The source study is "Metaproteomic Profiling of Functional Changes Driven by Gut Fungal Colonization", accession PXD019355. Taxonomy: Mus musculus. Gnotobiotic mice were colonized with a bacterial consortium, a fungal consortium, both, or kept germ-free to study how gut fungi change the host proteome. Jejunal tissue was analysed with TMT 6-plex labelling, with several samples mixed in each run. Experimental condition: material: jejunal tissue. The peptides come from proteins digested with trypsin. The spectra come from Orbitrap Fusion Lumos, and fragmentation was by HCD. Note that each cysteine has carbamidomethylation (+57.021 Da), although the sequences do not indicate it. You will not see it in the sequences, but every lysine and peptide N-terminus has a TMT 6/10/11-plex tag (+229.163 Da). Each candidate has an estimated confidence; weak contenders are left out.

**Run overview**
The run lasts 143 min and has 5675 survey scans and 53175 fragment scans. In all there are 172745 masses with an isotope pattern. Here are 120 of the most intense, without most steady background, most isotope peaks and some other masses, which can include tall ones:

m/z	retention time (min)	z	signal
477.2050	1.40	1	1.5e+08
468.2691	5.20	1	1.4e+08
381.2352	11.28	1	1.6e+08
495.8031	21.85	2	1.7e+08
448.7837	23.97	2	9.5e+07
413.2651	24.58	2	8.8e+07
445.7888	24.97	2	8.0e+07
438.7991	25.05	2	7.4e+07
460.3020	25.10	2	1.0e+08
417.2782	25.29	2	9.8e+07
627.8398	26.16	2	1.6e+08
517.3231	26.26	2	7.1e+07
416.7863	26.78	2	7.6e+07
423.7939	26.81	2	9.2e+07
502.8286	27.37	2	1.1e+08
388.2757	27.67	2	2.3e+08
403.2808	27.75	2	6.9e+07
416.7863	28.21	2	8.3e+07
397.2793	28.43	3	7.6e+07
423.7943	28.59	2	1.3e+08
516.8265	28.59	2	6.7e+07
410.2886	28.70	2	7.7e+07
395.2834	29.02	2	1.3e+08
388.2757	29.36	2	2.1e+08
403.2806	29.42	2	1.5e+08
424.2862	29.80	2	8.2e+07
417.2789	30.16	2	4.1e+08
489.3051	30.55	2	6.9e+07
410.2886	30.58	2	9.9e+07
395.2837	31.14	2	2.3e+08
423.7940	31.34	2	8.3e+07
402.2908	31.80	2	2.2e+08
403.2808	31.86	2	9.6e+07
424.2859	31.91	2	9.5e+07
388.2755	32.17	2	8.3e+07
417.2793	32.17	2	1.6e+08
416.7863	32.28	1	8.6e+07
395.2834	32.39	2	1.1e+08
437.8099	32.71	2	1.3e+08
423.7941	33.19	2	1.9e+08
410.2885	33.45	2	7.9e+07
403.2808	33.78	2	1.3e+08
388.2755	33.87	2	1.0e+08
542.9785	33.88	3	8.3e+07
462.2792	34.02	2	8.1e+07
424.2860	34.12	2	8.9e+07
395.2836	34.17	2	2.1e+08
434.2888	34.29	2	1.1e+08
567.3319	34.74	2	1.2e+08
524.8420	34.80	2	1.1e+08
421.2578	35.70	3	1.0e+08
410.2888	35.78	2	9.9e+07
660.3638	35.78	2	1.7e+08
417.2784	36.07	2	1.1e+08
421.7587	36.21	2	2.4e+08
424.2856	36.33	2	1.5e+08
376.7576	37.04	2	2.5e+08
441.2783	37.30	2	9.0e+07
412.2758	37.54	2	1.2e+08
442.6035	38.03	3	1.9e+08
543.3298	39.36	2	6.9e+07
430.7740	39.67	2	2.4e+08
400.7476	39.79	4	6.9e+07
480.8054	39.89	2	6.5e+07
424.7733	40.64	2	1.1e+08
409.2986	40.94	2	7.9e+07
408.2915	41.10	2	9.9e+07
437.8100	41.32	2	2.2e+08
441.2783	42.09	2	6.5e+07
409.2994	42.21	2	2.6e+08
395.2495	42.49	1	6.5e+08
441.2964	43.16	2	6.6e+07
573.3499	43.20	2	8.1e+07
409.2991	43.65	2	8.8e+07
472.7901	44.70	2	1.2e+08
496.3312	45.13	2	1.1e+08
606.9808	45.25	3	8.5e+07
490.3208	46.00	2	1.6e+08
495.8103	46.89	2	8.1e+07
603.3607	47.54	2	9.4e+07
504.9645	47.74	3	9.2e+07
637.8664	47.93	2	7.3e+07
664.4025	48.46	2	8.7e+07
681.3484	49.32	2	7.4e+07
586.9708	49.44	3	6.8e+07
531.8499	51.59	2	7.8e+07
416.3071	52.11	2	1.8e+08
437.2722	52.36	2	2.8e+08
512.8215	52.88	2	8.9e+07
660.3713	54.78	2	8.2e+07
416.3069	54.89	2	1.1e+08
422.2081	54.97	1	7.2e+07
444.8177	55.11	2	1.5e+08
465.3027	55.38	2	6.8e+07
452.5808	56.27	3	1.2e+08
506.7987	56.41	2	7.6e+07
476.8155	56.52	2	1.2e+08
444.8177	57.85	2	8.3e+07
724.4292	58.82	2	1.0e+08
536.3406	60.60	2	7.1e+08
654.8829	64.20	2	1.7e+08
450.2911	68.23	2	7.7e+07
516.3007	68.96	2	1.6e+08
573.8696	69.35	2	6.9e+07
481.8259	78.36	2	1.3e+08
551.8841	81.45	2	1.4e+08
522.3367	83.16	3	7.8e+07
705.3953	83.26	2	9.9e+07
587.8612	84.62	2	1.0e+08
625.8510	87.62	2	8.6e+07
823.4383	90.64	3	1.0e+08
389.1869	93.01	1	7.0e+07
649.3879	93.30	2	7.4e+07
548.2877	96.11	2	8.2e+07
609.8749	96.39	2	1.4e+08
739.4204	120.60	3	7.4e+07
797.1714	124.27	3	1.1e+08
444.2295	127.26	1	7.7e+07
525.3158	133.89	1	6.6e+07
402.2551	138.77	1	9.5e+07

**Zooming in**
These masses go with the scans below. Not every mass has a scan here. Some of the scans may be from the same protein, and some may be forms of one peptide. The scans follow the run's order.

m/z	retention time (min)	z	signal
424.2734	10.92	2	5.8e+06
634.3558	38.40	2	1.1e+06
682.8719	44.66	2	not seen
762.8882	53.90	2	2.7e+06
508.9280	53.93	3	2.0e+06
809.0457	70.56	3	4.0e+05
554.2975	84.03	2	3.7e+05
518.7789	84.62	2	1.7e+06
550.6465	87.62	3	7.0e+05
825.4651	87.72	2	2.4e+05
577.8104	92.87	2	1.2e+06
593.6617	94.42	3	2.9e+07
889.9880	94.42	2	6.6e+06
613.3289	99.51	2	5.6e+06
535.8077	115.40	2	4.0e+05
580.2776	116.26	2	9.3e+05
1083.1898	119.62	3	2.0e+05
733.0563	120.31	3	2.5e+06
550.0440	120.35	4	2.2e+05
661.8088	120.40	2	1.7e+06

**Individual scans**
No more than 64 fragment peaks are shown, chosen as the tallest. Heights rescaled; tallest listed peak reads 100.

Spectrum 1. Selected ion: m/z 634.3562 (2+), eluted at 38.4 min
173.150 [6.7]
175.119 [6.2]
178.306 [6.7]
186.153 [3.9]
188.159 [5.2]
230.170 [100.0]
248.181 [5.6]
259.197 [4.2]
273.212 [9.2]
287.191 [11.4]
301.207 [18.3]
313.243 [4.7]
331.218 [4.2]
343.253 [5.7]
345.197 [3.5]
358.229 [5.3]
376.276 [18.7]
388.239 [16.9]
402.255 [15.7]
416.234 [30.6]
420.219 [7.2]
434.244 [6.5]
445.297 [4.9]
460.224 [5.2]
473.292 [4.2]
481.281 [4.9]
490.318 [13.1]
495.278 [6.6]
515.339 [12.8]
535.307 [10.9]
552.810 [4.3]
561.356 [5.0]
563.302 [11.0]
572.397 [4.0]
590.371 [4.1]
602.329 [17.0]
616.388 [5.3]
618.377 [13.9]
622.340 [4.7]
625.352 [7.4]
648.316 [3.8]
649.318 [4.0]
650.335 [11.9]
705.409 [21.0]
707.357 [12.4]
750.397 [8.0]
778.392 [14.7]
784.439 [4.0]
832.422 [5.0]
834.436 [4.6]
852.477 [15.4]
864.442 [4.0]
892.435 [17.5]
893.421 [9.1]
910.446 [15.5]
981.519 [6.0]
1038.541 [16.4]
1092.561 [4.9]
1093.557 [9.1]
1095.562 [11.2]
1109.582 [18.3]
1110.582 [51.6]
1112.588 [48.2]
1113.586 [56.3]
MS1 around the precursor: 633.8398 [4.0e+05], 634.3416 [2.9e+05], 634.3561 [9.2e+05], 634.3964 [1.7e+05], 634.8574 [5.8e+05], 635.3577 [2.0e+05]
Annotated peaks:
376.276,y1 +K
490.318,y2 +N
561.356,y3 +A
618.377,y4 +G
705.409,y5 +S
852.477,y6 +F
981.519,y7 +E
287.191,b1 +G
416.234,b2 +E
563.302,b3 +F
650.335,b4 +S
707.357,b5 +G
778.392,b6 +A
892.435,b7 +N
473.292,y2-NH3
259.197,a1
388.239,a2
535.307,a3
622.340,a4
750.397,a6
864.442,a7
625.352,precursor-H2O(2+)
230.170,cleaved tag
Rank 1: GEFSGANK (near certain)
From: Thioredoxin (Txn, P10639)

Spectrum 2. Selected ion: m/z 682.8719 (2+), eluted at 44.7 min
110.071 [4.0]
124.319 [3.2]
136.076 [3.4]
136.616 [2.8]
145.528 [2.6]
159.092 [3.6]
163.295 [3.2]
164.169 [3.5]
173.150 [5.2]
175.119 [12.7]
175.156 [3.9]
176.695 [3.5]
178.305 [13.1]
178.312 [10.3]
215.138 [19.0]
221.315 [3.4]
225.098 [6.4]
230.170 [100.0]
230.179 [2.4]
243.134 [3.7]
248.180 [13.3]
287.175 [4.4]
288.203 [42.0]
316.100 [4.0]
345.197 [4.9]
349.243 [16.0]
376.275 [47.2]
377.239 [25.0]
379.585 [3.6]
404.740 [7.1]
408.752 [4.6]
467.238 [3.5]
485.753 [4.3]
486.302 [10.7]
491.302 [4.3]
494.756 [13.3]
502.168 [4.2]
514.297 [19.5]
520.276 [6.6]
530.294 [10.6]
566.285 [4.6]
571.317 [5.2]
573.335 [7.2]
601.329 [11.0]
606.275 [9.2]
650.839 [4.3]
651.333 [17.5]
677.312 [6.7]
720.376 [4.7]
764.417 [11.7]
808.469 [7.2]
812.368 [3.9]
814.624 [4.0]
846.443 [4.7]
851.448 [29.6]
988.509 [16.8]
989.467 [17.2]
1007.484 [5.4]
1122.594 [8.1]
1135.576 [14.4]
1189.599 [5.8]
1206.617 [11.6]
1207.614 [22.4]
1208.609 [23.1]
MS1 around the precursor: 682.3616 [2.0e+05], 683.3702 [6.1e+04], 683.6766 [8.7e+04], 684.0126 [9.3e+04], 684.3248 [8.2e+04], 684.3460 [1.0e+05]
Annotated peaks:
376.275,y1 +K
491.302,y2 +D
651.333,y3 +C
764.417,y4 +L
851.448,y5 +S
988.509,y6 +H
494.756,y6(2+)
377.239,b1 +F
514.297,b2 +H
601.329,b3 +S
989.467,b6 +LCD
485.753,y6-H2O(2+)
349.243,a1
486.302,a2
573.335,a3
110.071,imm H
230.170,cleaved tag
Rank 1: FHSLCDK (near certain)
From: Thioredoxin (Txn, P10639)

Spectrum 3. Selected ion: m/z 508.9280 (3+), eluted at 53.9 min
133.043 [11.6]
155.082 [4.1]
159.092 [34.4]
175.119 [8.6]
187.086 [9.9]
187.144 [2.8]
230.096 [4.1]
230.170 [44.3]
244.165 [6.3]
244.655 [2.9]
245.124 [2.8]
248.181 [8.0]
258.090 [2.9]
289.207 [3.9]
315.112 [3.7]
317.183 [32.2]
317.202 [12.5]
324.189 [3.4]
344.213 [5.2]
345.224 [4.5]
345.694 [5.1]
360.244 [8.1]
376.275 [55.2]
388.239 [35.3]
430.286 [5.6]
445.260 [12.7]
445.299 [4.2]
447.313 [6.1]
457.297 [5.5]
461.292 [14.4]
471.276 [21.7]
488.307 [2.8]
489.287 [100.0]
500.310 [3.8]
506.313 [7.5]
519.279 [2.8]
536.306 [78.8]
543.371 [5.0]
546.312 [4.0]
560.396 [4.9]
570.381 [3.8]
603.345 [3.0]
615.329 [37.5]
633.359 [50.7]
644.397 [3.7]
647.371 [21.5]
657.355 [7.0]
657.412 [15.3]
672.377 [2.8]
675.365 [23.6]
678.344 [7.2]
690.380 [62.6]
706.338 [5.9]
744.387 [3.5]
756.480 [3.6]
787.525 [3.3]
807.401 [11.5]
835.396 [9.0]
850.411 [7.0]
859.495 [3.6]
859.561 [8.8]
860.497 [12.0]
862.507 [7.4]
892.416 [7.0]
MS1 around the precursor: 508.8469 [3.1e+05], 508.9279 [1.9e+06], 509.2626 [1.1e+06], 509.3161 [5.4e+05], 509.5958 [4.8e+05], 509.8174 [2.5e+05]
Annotated peaks:
376.275,y1 +K
536.306,y2 +C
633.359,y3 +P
317.183,y3(2+)
690.380,y4 +G
345.694,y4(2+)
850.411,y5 +C
317.202,b1 +S
388.239,b2 +A
489.287,b3 +T
675.365,b4 +W
835.396,b5 +C
892.416,b6 +G
519.279,y2-NH3
471.276,b3-H2O
657.355,b4-H2O
289.207,a1
360.244,a2
461.292,a3
647.371,a4
807.401,a5
155.082,int GP
230.096,int PC-CO
258.090,int PC
315.112,int CGP
133.043,imm C(cam)
159.092,imm W
230.170,cleaved tag
Rank 1: SATWCGPCK (near certain)
From: Thioredoxin (Txn, P10639)

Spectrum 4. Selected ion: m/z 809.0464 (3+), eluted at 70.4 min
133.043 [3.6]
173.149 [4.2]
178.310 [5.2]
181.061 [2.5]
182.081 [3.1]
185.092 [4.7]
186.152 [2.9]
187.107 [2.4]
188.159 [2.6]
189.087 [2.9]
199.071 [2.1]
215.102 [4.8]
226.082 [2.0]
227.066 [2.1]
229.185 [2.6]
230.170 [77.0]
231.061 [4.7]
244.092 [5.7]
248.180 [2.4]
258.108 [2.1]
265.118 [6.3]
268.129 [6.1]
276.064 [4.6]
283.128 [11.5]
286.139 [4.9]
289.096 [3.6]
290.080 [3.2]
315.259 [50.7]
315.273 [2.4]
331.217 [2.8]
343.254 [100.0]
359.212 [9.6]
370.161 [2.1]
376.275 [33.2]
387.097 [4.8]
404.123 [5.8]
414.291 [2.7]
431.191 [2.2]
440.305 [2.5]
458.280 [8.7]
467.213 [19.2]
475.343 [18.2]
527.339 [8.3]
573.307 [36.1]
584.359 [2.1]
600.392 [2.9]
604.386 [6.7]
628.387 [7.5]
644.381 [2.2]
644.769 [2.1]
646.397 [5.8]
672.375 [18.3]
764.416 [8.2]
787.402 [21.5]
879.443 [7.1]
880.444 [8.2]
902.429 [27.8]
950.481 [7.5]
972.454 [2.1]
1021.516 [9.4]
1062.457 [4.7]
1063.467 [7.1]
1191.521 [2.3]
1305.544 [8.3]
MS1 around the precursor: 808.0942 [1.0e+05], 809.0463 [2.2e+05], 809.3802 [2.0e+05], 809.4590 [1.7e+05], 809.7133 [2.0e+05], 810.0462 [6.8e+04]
Annotated peaks:
376.275,y1 +K
475.343,y2 +V
604.386,y3 +E
764.416,y4 +C
879.443,y5 +D
950.481,y6 +A
1021.516,y7 +A
359.212,b1 +E
458.280,b2 +V
573.307,b3 +D
672.375,b4 +V
787.402,b5 +D
902.429,b6 +D
1062.457,b7 +C
1305.544,b9 +QD
331.217,a1
644.381,a4
258.108,int AAD
286.139,int DVA
404.123,int DCQ
133.043,imm C(cam)
230.170,cleaved tag
Rank 1: EVDVDDCQDVAADCEVK (near certain)
From: Thioredoxin (Txn, P10639)

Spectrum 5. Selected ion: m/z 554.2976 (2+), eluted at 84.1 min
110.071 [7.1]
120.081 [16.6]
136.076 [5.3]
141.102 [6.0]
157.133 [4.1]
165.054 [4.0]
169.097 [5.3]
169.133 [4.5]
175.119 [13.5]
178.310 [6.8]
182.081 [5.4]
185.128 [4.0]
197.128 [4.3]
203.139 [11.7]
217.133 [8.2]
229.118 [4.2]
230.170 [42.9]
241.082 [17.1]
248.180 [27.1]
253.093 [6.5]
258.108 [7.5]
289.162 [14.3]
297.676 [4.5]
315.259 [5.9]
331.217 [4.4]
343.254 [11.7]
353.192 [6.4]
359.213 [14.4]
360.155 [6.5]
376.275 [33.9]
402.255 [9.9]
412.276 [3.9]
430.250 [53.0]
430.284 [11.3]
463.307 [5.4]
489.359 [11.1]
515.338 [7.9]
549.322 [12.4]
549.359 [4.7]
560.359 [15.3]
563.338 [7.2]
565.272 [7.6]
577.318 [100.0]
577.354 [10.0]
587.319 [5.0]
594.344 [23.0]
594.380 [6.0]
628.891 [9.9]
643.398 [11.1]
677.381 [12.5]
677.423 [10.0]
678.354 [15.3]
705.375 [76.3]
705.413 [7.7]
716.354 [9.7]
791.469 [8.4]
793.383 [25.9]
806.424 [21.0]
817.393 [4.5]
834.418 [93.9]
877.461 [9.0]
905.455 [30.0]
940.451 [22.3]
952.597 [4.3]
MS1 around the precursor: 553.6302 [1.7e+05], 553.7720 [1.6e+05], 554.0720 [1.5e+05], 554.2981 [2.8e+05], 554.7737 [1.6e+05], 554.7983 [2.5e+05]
Annotated peaks:
203.139,y2 +LA
359.213,b1 +E
430.250,b2 +A
577.318,b3 +F
705.375,b4 +Q
834.418,b5 +E
905.455,b6 +A
185.128,y2-H2O
817.393,b5-NH3
331.217,a1
402.255,a2
549.322,a3
677.381,a4
806.424,a5
877.461,a6
258.108,int QE
120.081,imm F
230.170,cleaved tag
Rank 1: EAFQEALA (near certain)
From: Thioredoxin (Txn, P10639)

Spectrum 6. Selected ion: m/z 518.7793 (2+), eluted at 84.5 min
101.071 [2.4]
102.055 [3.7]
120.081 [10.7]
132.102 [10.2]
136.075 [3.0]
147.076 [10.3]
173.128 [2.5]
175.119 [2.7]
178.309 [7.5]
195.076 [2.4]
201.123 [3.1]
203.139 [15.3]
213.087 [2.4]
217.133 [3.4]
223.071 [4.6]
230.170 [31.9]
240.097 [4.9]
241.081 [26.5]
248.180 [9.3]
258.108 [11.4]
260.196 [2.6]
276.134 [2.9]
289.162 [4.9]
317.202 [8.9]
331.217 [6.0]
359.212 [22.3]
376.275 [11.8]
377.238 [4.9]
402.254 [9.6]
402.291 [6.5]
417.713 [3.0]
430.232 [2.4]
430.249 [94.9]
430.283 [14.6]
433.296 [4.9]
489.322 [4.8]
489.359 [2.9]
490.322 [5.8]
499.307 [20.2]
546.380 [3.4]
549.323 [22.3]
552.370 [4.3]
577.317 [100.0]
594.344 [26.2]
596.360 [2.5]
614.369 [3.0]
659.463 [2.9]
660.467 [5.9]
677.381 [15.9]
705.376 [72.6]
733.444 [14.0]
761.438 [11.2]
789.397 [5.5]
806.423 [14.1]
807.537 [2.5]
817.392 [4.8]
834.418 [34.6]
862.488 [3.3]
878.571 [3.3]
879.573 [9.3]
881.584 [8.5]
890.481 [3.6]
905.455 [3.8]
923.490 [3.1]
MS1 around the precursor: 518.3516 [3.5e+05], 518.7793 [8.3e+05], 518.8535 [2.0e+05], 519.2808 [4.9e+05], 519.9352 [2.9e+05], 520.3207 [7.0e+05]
Compared with scan 5, the neutral mass is about 71.04 Da lighter. Recurring here: scan 5's b1, b2, b3, b4, b5 and b6. Shifted by that mass: scan 5's y2 to 132.102 (y1 here).
Annotated peaks:
132.102,y1 +L
203.139,y2 +A
359.212,b1 +E
430.249,b2 +A
577.317,b3 +F
705.376,b4 +Q
834.418,b5 +E
905.455,b6 +A
817.392,b5-NH3
331.217,a1
402.254,a2
549.323,a3
677.381,a4
806.423,a5
240.097,int QE-H2O
258.108,int QE
276.134,int FQ
101.071,imm Q
102.055,imm E
120.081,imm F
230.170,cleaved tag
Rank 1: EAFQEAL (near certain)
From: Thioredoxin (Txn, P10639)

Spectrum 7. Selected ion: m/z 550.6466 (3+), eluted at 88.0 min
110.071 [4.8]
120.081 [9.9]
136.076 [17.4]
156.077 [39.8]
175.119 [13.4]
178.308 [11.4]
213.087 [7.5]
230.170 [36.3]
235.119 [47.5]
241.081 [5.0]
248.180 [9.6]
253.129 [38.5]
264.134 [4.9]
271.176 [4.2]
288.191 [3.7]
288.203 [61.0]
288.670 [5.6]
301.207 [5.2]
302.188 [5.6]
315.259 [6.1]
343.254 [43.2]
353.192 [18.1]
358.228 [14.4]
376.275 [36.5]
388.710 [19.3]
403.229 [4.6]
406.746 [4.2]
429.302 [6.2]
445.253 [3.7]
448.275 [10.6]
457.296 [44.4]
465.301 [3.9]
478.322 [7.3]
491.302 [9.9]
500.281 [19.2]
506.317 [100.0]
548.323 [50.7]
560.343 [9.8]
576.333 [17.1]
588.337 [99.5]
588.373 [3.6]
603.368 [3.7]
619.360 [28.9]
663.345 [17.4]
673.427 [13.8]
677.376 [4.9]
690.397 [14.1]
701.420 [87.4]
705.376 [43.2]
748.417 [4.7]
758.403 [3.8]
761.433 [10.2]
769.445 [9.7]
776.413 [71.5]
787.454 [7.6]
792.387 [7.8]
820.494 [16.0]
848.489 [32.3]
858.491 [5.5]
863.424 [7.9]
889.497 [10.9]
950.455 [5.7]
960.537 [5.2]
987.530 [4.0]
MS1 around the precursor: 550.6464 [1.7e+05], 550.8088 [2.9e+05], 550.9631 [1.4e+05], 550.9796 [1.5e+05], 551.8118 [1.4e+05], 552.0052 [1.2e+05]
Annotated peaks:
376.275,y1 +K
491.302,y2 +D
548.323,y3 +G
619.360,y4 +A
690.397,y5 +A
761.433,y6 +A
301.207,b1 +A
448.275,b2 +F
576.333,b3 +Q
705.376,b4 +E
776.413,b5 +A
889.497,b6 +L
960.537,b7 +A
758.403,b5-H2O
677.376,a4
748.417,a5
120.081,imm F
230.170,cleaved tag
Rank 1: AFQEALAAAGDK (near certain)
From: Thioredoxin (Txn, P10639)

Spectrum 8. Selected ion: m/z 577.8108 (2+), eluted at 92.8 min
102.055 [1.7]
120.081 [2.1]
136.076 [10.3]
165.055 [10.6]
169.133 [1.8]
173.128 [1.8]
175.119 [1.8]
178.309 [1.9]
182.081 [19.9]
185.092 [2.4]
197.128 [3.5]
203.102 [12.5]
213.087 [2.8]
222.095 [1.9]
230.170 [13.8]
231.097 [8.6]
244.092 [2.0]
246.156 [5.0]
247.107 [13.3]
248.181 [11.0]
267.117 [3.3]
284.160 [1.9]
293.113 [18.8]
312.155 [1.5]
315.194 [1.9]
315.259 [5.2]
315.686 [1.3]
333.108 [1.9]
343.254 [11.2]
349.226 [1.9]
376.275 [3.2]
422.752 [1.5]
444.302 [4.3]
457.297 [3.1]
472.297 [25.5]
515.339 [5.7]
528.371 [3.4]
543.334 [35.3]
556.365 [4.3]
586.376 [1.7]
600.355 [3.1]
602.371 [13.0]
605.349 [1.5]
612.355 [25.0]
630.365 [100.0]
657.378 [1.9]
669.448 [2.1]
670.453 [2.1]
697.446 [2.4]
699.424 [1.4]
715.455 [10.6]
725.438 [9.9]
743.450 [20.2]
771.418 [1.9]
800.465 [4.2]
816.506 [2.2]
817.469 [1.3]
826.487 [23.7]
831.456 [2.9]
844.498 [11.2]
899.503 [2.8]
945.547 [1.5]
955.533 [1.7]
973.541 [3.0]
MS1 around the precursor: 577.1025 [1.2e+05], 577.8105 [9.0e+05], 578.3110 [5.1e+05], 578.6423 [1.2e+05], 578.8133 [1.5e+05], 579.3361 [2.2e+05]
Annotated peaks:
182.081,y1 +Y
343.254,b1 +L
472.297,b2 +E
543.334,b3 +A
630.365,b4 +S
743.450,b5 +I
844.498,b6 +T
973.541,b7 +E
293.113,y2-H2O
612.355,b4-H2O
725.438,b5-H2O
826.487,b6-H2O
955.533,b7-H2O
315.259,a1
444.302,a2
515.339,a3
602.371,a4
715.455,a5
816.506,a6
945.547,a7
203.102,int TE-CO
213.087,int TE-H2O
231.097,int TE
102.055,imm E
136.076,imm Y
230.170,cleaved tag
Rank 1: LEASITEY (near certain)
From: Thioredoxin (Txn, P10639)

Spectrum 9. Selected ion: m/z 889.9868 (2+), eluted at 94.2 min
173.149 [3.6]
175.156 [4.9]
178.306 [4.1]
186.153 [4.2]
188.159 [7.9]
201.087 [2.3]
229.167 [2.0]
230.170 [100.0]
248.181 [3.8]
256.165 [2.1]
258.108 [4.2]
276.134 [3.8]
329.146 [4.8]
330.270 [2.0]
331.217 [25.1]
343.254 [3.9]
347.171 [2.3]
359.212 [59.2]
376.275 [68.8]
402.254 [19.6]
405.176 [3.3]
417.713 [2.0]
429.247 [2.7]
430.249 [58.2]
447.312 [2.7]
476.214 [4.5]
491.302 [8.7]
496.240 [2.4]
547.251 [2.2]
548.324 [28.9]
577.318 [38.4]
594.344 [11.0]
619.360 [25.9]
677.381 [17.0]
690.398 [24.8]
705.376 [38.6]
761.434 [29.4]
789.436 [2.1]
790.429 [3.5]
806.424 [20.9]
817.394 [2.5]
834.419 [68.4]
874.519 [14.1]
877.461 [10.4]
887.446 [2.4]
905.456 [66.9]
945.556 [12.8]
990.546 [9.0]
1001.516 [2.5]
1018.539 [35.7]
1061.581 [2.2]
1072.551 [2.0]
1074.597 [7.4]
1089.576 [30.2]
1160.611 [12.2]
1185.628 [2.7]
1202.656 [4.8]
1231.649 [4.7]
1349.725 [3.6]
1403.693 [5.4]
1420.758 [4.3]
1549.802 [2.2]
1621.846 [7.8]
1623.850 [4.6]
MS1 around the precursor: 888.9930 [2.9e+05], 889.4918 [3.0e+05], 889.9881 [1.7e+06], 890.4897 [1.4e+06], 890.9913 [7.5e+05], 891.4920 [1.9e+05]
Compared with scan 7, the neutral mass is about 129.04 Da heavier. Recurring here: that scan's y1, y2, y3, y4, y5 and y6. Moved by the same mass: that scan's b1 to 430.249 (b2 here), b2 to 577.318 (b3 here), b3 to 705.376 (b4 here), b4 to 834.419 (b5 here), b5 to 905.456 (b6 here).
Annotated peaks:
376.275,y1 +K
491.302,y2 +D
548.324,y3 +G
619.360,y4 +A
690.398,y5 +A
761.434,y6 +A
874.519,y7 +L
945.556,y8 +A
1074.597,y9 +E
1202.656,y10 +Q
1349.725,y11 +F
1420.758,y12 +A
359.212,b1 +E
430.249,b2 +A
577.318,b3 +F
705.376,b4 +Q
834.419,b5 +E
905.456,b6 +A
1018.539,b7 +L
1089.576,b8 +A
1160.611,b9 +A
1231.649,b10 +A
1403.693,b12 +GD
429.247,y7-NH3(2+)
1185.628,y10-NH3
817.394,b5-NH3
887.446,b6-H2O
1001.516,b7-NH3
1072.551,b8-NH3
331.217,a1
402.254,a2
677.381,a4
806.424,a5
877.461,a6
990.546,a7
1061.581,a8
201.087,int EA
256.165,int ALA
258.108,int QE
276.134,int FQ
329.146,int QEA
347.171,int AFQ
405.176,int FQE
476.214,int AFQE
230.170,cleaved tag
Rank 1: EAFQEALAAAGDK (near certain)
From: Thioredoxin (Txn, P10639)

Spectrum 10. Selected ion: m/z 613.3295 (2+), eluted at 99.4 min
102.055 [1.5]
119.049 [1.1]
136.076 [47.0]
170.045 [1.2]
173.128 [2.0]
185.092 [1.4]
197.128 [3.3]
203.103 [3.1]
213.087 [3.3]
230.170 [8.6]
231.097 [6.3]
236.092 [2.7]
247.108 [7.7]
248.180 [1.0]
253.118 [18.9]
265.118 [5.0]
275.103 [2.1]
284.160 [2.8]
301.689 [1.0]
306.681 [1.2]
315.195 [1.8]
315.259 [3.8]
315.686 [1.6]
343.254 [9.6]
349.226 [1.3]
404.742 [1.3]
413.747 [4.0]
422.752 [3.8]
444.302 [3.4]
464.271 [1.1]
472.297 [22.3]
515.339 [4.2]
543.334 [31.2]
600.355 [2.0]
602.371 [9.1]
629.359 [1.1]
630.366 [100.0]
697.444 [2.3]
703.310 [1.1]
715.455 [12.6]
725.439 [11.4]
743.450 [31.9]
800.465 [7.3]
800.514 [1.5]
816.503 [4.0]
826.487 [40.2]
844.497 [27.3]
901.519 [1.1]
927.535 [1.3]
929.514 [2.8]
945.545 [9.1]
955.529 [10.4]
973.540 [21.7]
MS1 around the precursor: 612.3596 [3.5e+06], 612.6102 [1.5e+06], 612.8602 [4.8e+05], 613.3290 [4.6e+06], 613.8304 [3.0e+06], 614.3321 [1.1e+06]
Compared with scan 8, the neutral mass is about 71.04 Da heavier. The peaks in common include scan 8's b1, b2, b3, b4, b5, b6 and b7. Shifted by that mass: scan 8's y1 to 253.118 (y2 here).
Annotated peaks:
253.118,y2 +YA
343.254,b1 +L
472.297,b2 +E
543.334,b3 +A
630.366,b4 +S
743.450,b5 +I
844.497,b6 +T
973.540,b7 +E
725.439,b5-H2O
826.487,b6-H2O
955.529,b7-H2O
315.259,a1
444.302,a2
515.339,a3
602.371,a4
715.455,a5
816.503,a6
945.545,a7
203.103,int TE-CO
213.087,int TE-H2O
231.097,int TE
102.055,imm E
136.076,imm Y
230.170,cleaved tag
Rank 1: LEASITEYA (near certain)
From: Thioredoxin (Txn, P10639)

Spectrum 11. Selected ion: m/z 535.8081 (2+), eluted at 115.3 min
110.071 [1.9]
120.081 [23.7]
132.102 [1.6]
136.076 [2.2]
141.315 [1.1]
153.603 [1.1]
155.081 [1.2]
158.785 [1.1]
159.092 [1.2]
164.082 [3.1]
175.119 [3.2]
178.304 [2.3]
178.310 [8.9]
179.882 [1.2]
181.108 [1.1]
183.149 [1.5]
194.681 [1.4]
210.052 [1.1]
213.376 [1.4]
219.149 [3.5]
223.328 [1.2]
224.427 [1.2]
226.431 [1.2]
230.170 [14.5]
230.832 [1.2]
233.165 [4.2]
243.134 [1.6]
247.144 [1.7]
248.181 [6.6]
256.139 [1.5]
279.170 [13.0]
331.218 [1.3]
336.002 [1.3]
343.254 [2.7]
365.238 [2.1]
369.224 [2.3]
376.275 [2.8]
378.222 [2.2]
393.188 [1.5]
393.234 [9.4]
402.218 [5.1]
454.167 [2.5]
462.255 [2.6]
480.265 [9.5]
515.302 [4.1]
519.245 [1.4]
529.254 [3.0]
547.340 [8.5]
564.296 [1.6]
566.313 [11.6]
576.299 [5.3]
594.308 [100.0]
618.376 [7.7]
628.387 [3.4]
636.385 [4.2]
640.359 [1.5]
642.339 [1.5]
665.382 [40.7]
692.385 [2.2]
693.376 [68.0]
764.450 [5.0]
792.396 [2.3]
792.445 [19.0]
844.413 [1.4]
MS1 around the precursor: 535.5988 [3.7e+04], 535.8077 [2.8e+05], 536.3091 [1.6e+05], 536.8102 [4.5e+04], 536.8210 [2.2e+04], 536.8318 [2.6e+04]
Annotated peaks:
132.102,y1 +L
279.170,y2 +F
393.234,b1 +Y
480.265,b2 +S
594.308,b3 +N
693.376,b4 +V
792.445,b5 +V
462.255,b2-H2O
576.299,b3-H2O
365.238,a1
566.313,a3
665.382,a4
764.450,a5
219.149,int VF-CO
247.144,int VF
120.081,imm F
136.076,imm Y
230.170,cleaved tag
Rank 1: YSNVVFL (near certain)
From: Thioredoxin (Txn, P10639)

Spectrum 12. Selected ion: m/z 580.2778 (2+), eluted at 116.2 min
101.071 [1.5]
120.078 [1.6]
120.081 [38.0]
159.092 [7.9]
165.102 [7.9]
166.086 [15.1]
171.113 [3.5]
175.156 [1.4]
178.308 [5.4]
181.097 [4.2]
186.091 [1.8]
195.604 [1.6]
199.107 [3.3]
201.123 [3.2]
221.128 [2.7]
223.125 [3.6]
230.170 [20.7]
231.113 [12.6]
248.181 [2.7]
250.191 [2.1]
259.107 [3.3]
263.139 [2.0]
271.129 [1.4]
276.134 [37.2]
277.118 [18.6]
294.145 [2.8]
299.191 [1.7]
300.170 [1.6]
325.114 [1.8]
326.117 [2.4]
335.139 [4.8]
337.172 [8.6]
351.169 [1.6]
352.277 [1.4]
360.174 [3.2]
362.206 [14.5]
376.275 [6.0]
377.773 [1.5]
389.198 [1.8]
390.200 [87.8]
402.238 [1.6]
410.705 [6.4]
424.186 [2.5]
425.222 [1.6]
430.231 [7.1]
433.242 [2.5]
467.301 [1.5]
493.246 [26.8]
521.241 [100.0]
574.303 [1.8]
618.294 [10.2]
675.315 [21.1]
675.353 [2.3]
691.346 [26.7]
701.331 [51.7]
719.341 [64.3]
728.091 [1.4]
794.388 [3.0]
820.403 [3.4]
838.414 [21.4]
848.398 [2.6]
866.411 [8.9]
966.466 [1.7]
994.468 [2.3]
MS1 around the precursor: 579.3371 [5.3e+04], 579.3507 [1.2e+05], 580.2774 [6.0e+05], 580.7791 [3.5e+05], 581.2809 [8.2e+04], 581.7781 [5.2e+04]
Annotated peaks:
166.086,y1 +F
294.145,y2 +Q
390.200,b1 +C
521.241,b2 +M
618.294,b3 +P
719.341,b4 +T
866.411,b5 +F
994.468,b6 +Q
276.134,y2-H2O
277.118,y2-NH3
424.186,y3-NH3
701.331,b4-H2O
848.398,b5-H2O
362.206,a1
493.246,a2
691.346,a4
838.414,a5
171.113,int PT-CO
181.097,int PT-H2O
199.107,int PT
101.071,imm Q
120.081,imm F
230.170,cleaved tag
Rank 1: CMPTFQF (near certain)
From: Thioredoxin (Txn, P10639)

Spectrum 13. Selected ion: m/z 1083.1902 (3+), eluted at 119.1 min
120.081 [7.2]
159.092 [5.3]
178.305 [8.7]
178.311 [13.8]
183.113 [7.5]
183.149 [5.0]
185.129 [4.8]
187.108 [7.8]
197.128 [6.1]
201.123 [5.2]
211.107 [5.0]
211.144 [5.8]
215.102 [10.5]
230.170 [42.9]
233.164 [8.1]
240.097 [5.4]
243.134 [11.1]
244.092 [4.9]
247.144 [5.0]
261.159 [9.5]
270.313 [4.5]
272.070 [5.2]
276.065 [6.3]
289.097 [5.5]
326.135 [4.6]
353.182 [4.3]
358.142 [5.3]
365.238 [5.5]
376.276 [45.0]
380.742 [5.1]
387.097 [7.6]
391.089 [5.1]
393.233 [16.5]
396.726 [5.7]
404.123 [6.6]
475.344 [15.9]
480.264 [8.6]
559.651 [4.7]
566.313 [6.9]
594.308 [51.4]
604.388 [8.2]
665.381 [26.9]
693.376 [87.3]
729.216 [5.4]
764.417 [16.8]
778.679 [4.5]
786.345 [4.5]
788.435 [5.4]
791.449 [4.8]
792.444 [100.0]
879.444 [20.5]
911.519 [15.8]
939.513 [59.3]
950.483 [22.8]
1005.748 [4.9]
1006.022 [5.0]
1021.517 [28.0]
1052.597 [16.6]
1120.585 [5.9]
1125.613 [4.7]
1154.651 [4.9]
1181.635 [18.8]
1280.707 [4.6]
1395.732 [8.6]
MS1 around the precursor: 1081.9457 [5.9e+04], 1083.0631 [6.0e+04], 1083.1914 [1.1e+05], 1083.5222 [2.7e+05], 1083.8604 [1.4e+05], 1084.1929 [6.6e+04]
Against scan 4, this peptide measures about 822.43 Da heavier. Shared peaks include that scan's y1, y2, y3, y4, y5, y6 and y7. Moved by the same mass: scan 4's b1 to 1181.635 (b8 here), b2 to 1280.707 (b9 here), b3 to 1395.732 (b10 here).
Annotated peaks:
376.276,y1 +K
475.344,y2 +V
604.388,y3 +E
764.417,y4 +C
879.444,y5 +D
950.483,y6 +A
1021.517,y7 +A
1120.585,y8 +V
393.233,b1 +Y
480.264,b2 +S
594.308,b3 +N
693.376,b4 +V
792.444,b5 +V
939.513,b6 +F
1052.597,b7 +L
1181.635,b8 +E
1280.707,b9 +V
1395.732,b10 +D
365.238,a1
566.313,a3
665.381,a4
911.519,a6
187.108,int VD-CO
215.102,int VD
233.164,int FL-CO
243.134,int LE
244.092,int QD
247.144,int VF
261.159,int FL
276.065,int DC
289.097,int CQ
391.089,int DDC
404.123,int DCQ
120.081,imm F
230.170,cleaved tag
Rank 1: YSNVVFLEVDVDDCQDVAADCEVK (near certain)
From: Thioredoxin (Txn, P10639)

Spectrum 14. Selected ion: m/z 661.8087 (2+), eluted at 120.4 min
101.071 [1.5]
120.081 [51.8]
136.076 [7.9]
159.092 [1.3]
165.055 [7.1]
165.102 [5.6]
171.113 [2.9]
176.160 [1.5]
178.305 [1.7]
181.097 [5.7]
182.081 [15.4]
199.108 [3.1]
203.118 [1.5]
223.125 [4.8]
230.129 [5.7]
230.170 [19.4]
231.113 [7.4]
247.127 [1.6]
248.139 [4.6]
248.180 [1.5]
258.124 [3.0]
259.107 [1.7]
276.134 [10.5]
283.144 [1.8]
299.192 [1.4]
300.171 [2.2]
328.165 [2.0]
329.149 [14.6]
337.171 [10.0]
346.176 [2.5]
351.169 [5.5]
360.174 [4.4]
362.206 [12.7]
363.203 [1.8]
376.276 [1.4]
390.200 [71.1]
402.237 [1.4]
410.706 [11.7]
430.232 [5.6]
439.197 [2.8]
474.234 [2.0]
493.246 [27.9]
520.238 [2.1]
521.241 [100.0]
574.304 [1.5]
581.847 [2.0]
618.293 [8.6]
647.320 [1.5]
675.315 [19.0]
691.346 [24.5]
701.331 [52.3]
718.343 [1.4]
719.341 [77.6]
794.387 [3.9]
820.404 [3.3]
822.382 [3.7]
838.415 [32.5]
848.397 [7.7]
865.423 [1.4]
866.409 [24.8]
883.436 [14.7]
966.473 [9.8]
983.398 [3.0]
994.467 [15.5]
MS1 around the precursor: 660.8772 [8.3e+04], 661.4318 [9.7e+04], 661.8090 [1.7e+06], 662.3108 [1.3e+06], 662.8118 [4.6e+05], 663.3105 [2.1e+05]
Relative to scan 12, the neutral mass is about 163.06 Da heavier. Recurring here: scan 12's b1, b2, b3, b4, b5 and b6. Shifted by that mass: scan 12's y1 to 329.149 (y2 here).
Annotated peaks:
182.081,y1 +Y
329.149,y2 +F
390.200,b1 +C
521.241,b2 +M
618.293,b3 +P
719.341,b4 +T
866.409,b5 +F
994.467,b6 +Q
439.197,y3-H2O
701.331,b4-H2O
848.397,b5-H2O
362.206,a1
493.246,a2
691.346,a4
838.415,a5
966.473,a6
171.113,int PT-CO
181.097,int PT-H2O
199.108,int PT
248.139,int FQ-CO
276.134,int FQ
328.165,int PTF-H2O
346.176,int PTF
474.234,int PTFQ
101.071,imm Q
120.081,imm F
136.076,imm Y
230.170,cleaved tag
Rank 1: CMPTFQFY (near certain)
From: Thioredoxin (Txn, P10639)

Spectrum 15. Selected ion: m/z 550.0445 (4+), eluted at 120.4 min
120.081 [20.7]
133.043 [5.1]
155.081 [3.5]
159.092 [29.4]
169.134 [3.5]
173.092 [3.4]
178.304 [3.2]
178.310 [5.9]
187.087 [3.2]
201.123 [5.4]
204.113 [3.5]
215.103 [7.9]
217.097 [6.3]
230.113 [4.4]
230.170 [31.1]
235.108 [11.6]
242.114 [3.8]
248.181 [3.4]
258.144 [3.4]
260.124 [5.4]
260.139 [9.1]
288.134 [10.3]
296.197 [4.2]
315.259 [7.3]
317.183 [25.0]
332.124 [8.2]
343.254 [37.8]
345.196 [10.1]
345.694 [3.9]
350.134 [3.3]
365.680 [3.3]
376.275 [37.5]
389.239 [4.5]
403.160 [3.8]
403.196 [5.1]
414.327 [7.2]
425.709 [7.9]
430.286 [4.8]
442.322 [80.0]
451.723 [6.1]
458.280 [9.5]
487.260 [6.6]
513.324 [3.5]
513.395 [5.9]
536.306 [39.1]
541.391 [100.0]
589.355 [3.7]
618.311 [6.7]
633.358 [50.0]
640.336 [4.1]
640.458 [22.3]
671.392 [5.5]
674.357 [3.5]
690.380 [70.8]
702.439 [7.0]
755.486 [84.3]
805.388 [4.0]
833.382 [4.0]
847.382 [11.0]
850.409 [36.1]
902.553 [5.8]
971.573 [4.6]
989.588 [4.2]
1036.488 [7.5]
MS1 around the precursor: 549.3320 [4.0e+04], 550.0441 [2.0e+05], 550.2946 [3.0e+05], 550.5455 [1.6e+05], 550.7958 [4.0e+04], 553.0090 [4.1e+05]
Against scan 3, the neutral mass is about 672.39 Da heavier. Shared peaks include scan 3's y1, y2, y3, y3(2+), y4, y4(2+) and y5. Shifted by that mass: that scan's b1 to 989.588 (b7 here).
Annotated peaks:
376.275,y1 +K
536.306,y2 +C
633.358,y3 +P
317.183,y3(2+)
690.380,y4 +G
345.694,y4(2+)
850.409,y5 +C
425.709,y5(2+)
1036.488,y6 +W
343.254,b1 +L
442.322,b2 +V
541.391,b3 +V
640.458,b4 +V
755.486,b5 +D
902.553,b6 +F
989.588,b7 +S
833.382,y5-NH3
971.573,b7-H2O
315.259,a1
414.327,a2
513.395,a3
155.081,int GP
173.092,int AT
215.103,int VD
217.097,int FS-H2O
235.108,int FS
242.114,int SAT-H2O
260.124,int SAT
260.139,int TW-CO
288.134,int TW
332.124,int DFS-H2O
350.134,int DFS
120.081,imm F
133.043,imm C(cam)
159.092,imm W
230.170,cleaved tag
Rank 1: LVVVDFSATWCGPCK (near certain)
From: Thioredoxin (Txn, P10639)

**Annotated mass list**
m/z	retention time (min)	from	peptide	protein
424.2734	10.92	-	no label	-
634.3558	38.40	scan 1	GEFSGANK	Txn
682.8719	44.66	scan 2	FHSLCDK	Txn
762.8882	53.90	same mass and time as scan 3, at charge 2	SATWCGPCK	Txn
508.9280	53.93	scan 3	SATWCGPCK	Txn
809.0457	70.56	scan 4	EVDVDDCQDVAADCEVK	Txn
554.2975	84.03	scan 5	EAFQEALA	Txn
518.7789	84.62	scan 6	EAFQEAL	Txn
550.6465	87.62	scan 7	AFQEALAAAGDK	Txn
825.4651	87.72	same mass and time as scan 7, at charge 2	AFQEALAAAGDK	Txn
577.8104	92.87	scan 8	LEASITEY	Txn
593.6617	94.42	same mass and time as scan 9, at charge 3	EAFQEALAAAGDK	Txn
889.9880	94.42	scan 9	EAFQEALAAAGDK	Txn
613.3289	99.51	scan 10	LEASITEYA	Txn
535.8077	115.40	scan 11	YSNVVFL	Txn
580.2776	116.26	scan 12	CMPTFQF	Txn
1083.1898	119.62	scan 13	YSNVVFLEVDVDDCQDVAADCEVK	Txn
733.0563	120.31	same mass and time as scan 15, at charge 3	LVVVDFSATWCGPCK	Txn
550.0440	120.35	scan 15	LVVVDFSATWCGPCK	Txn
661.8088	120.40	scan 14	CMPTFQFY	Txn

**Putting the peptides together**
- Scans 1, 2, 3, 4, 5, 6, 7, 8, 9, 10, 11, 12, 13, 14 and 15: 15 peptides of Thioredoxin (Txn, P10639). These scans cover residues 9-36, 42-80, 87-94 and 97-105 of its 105 residues.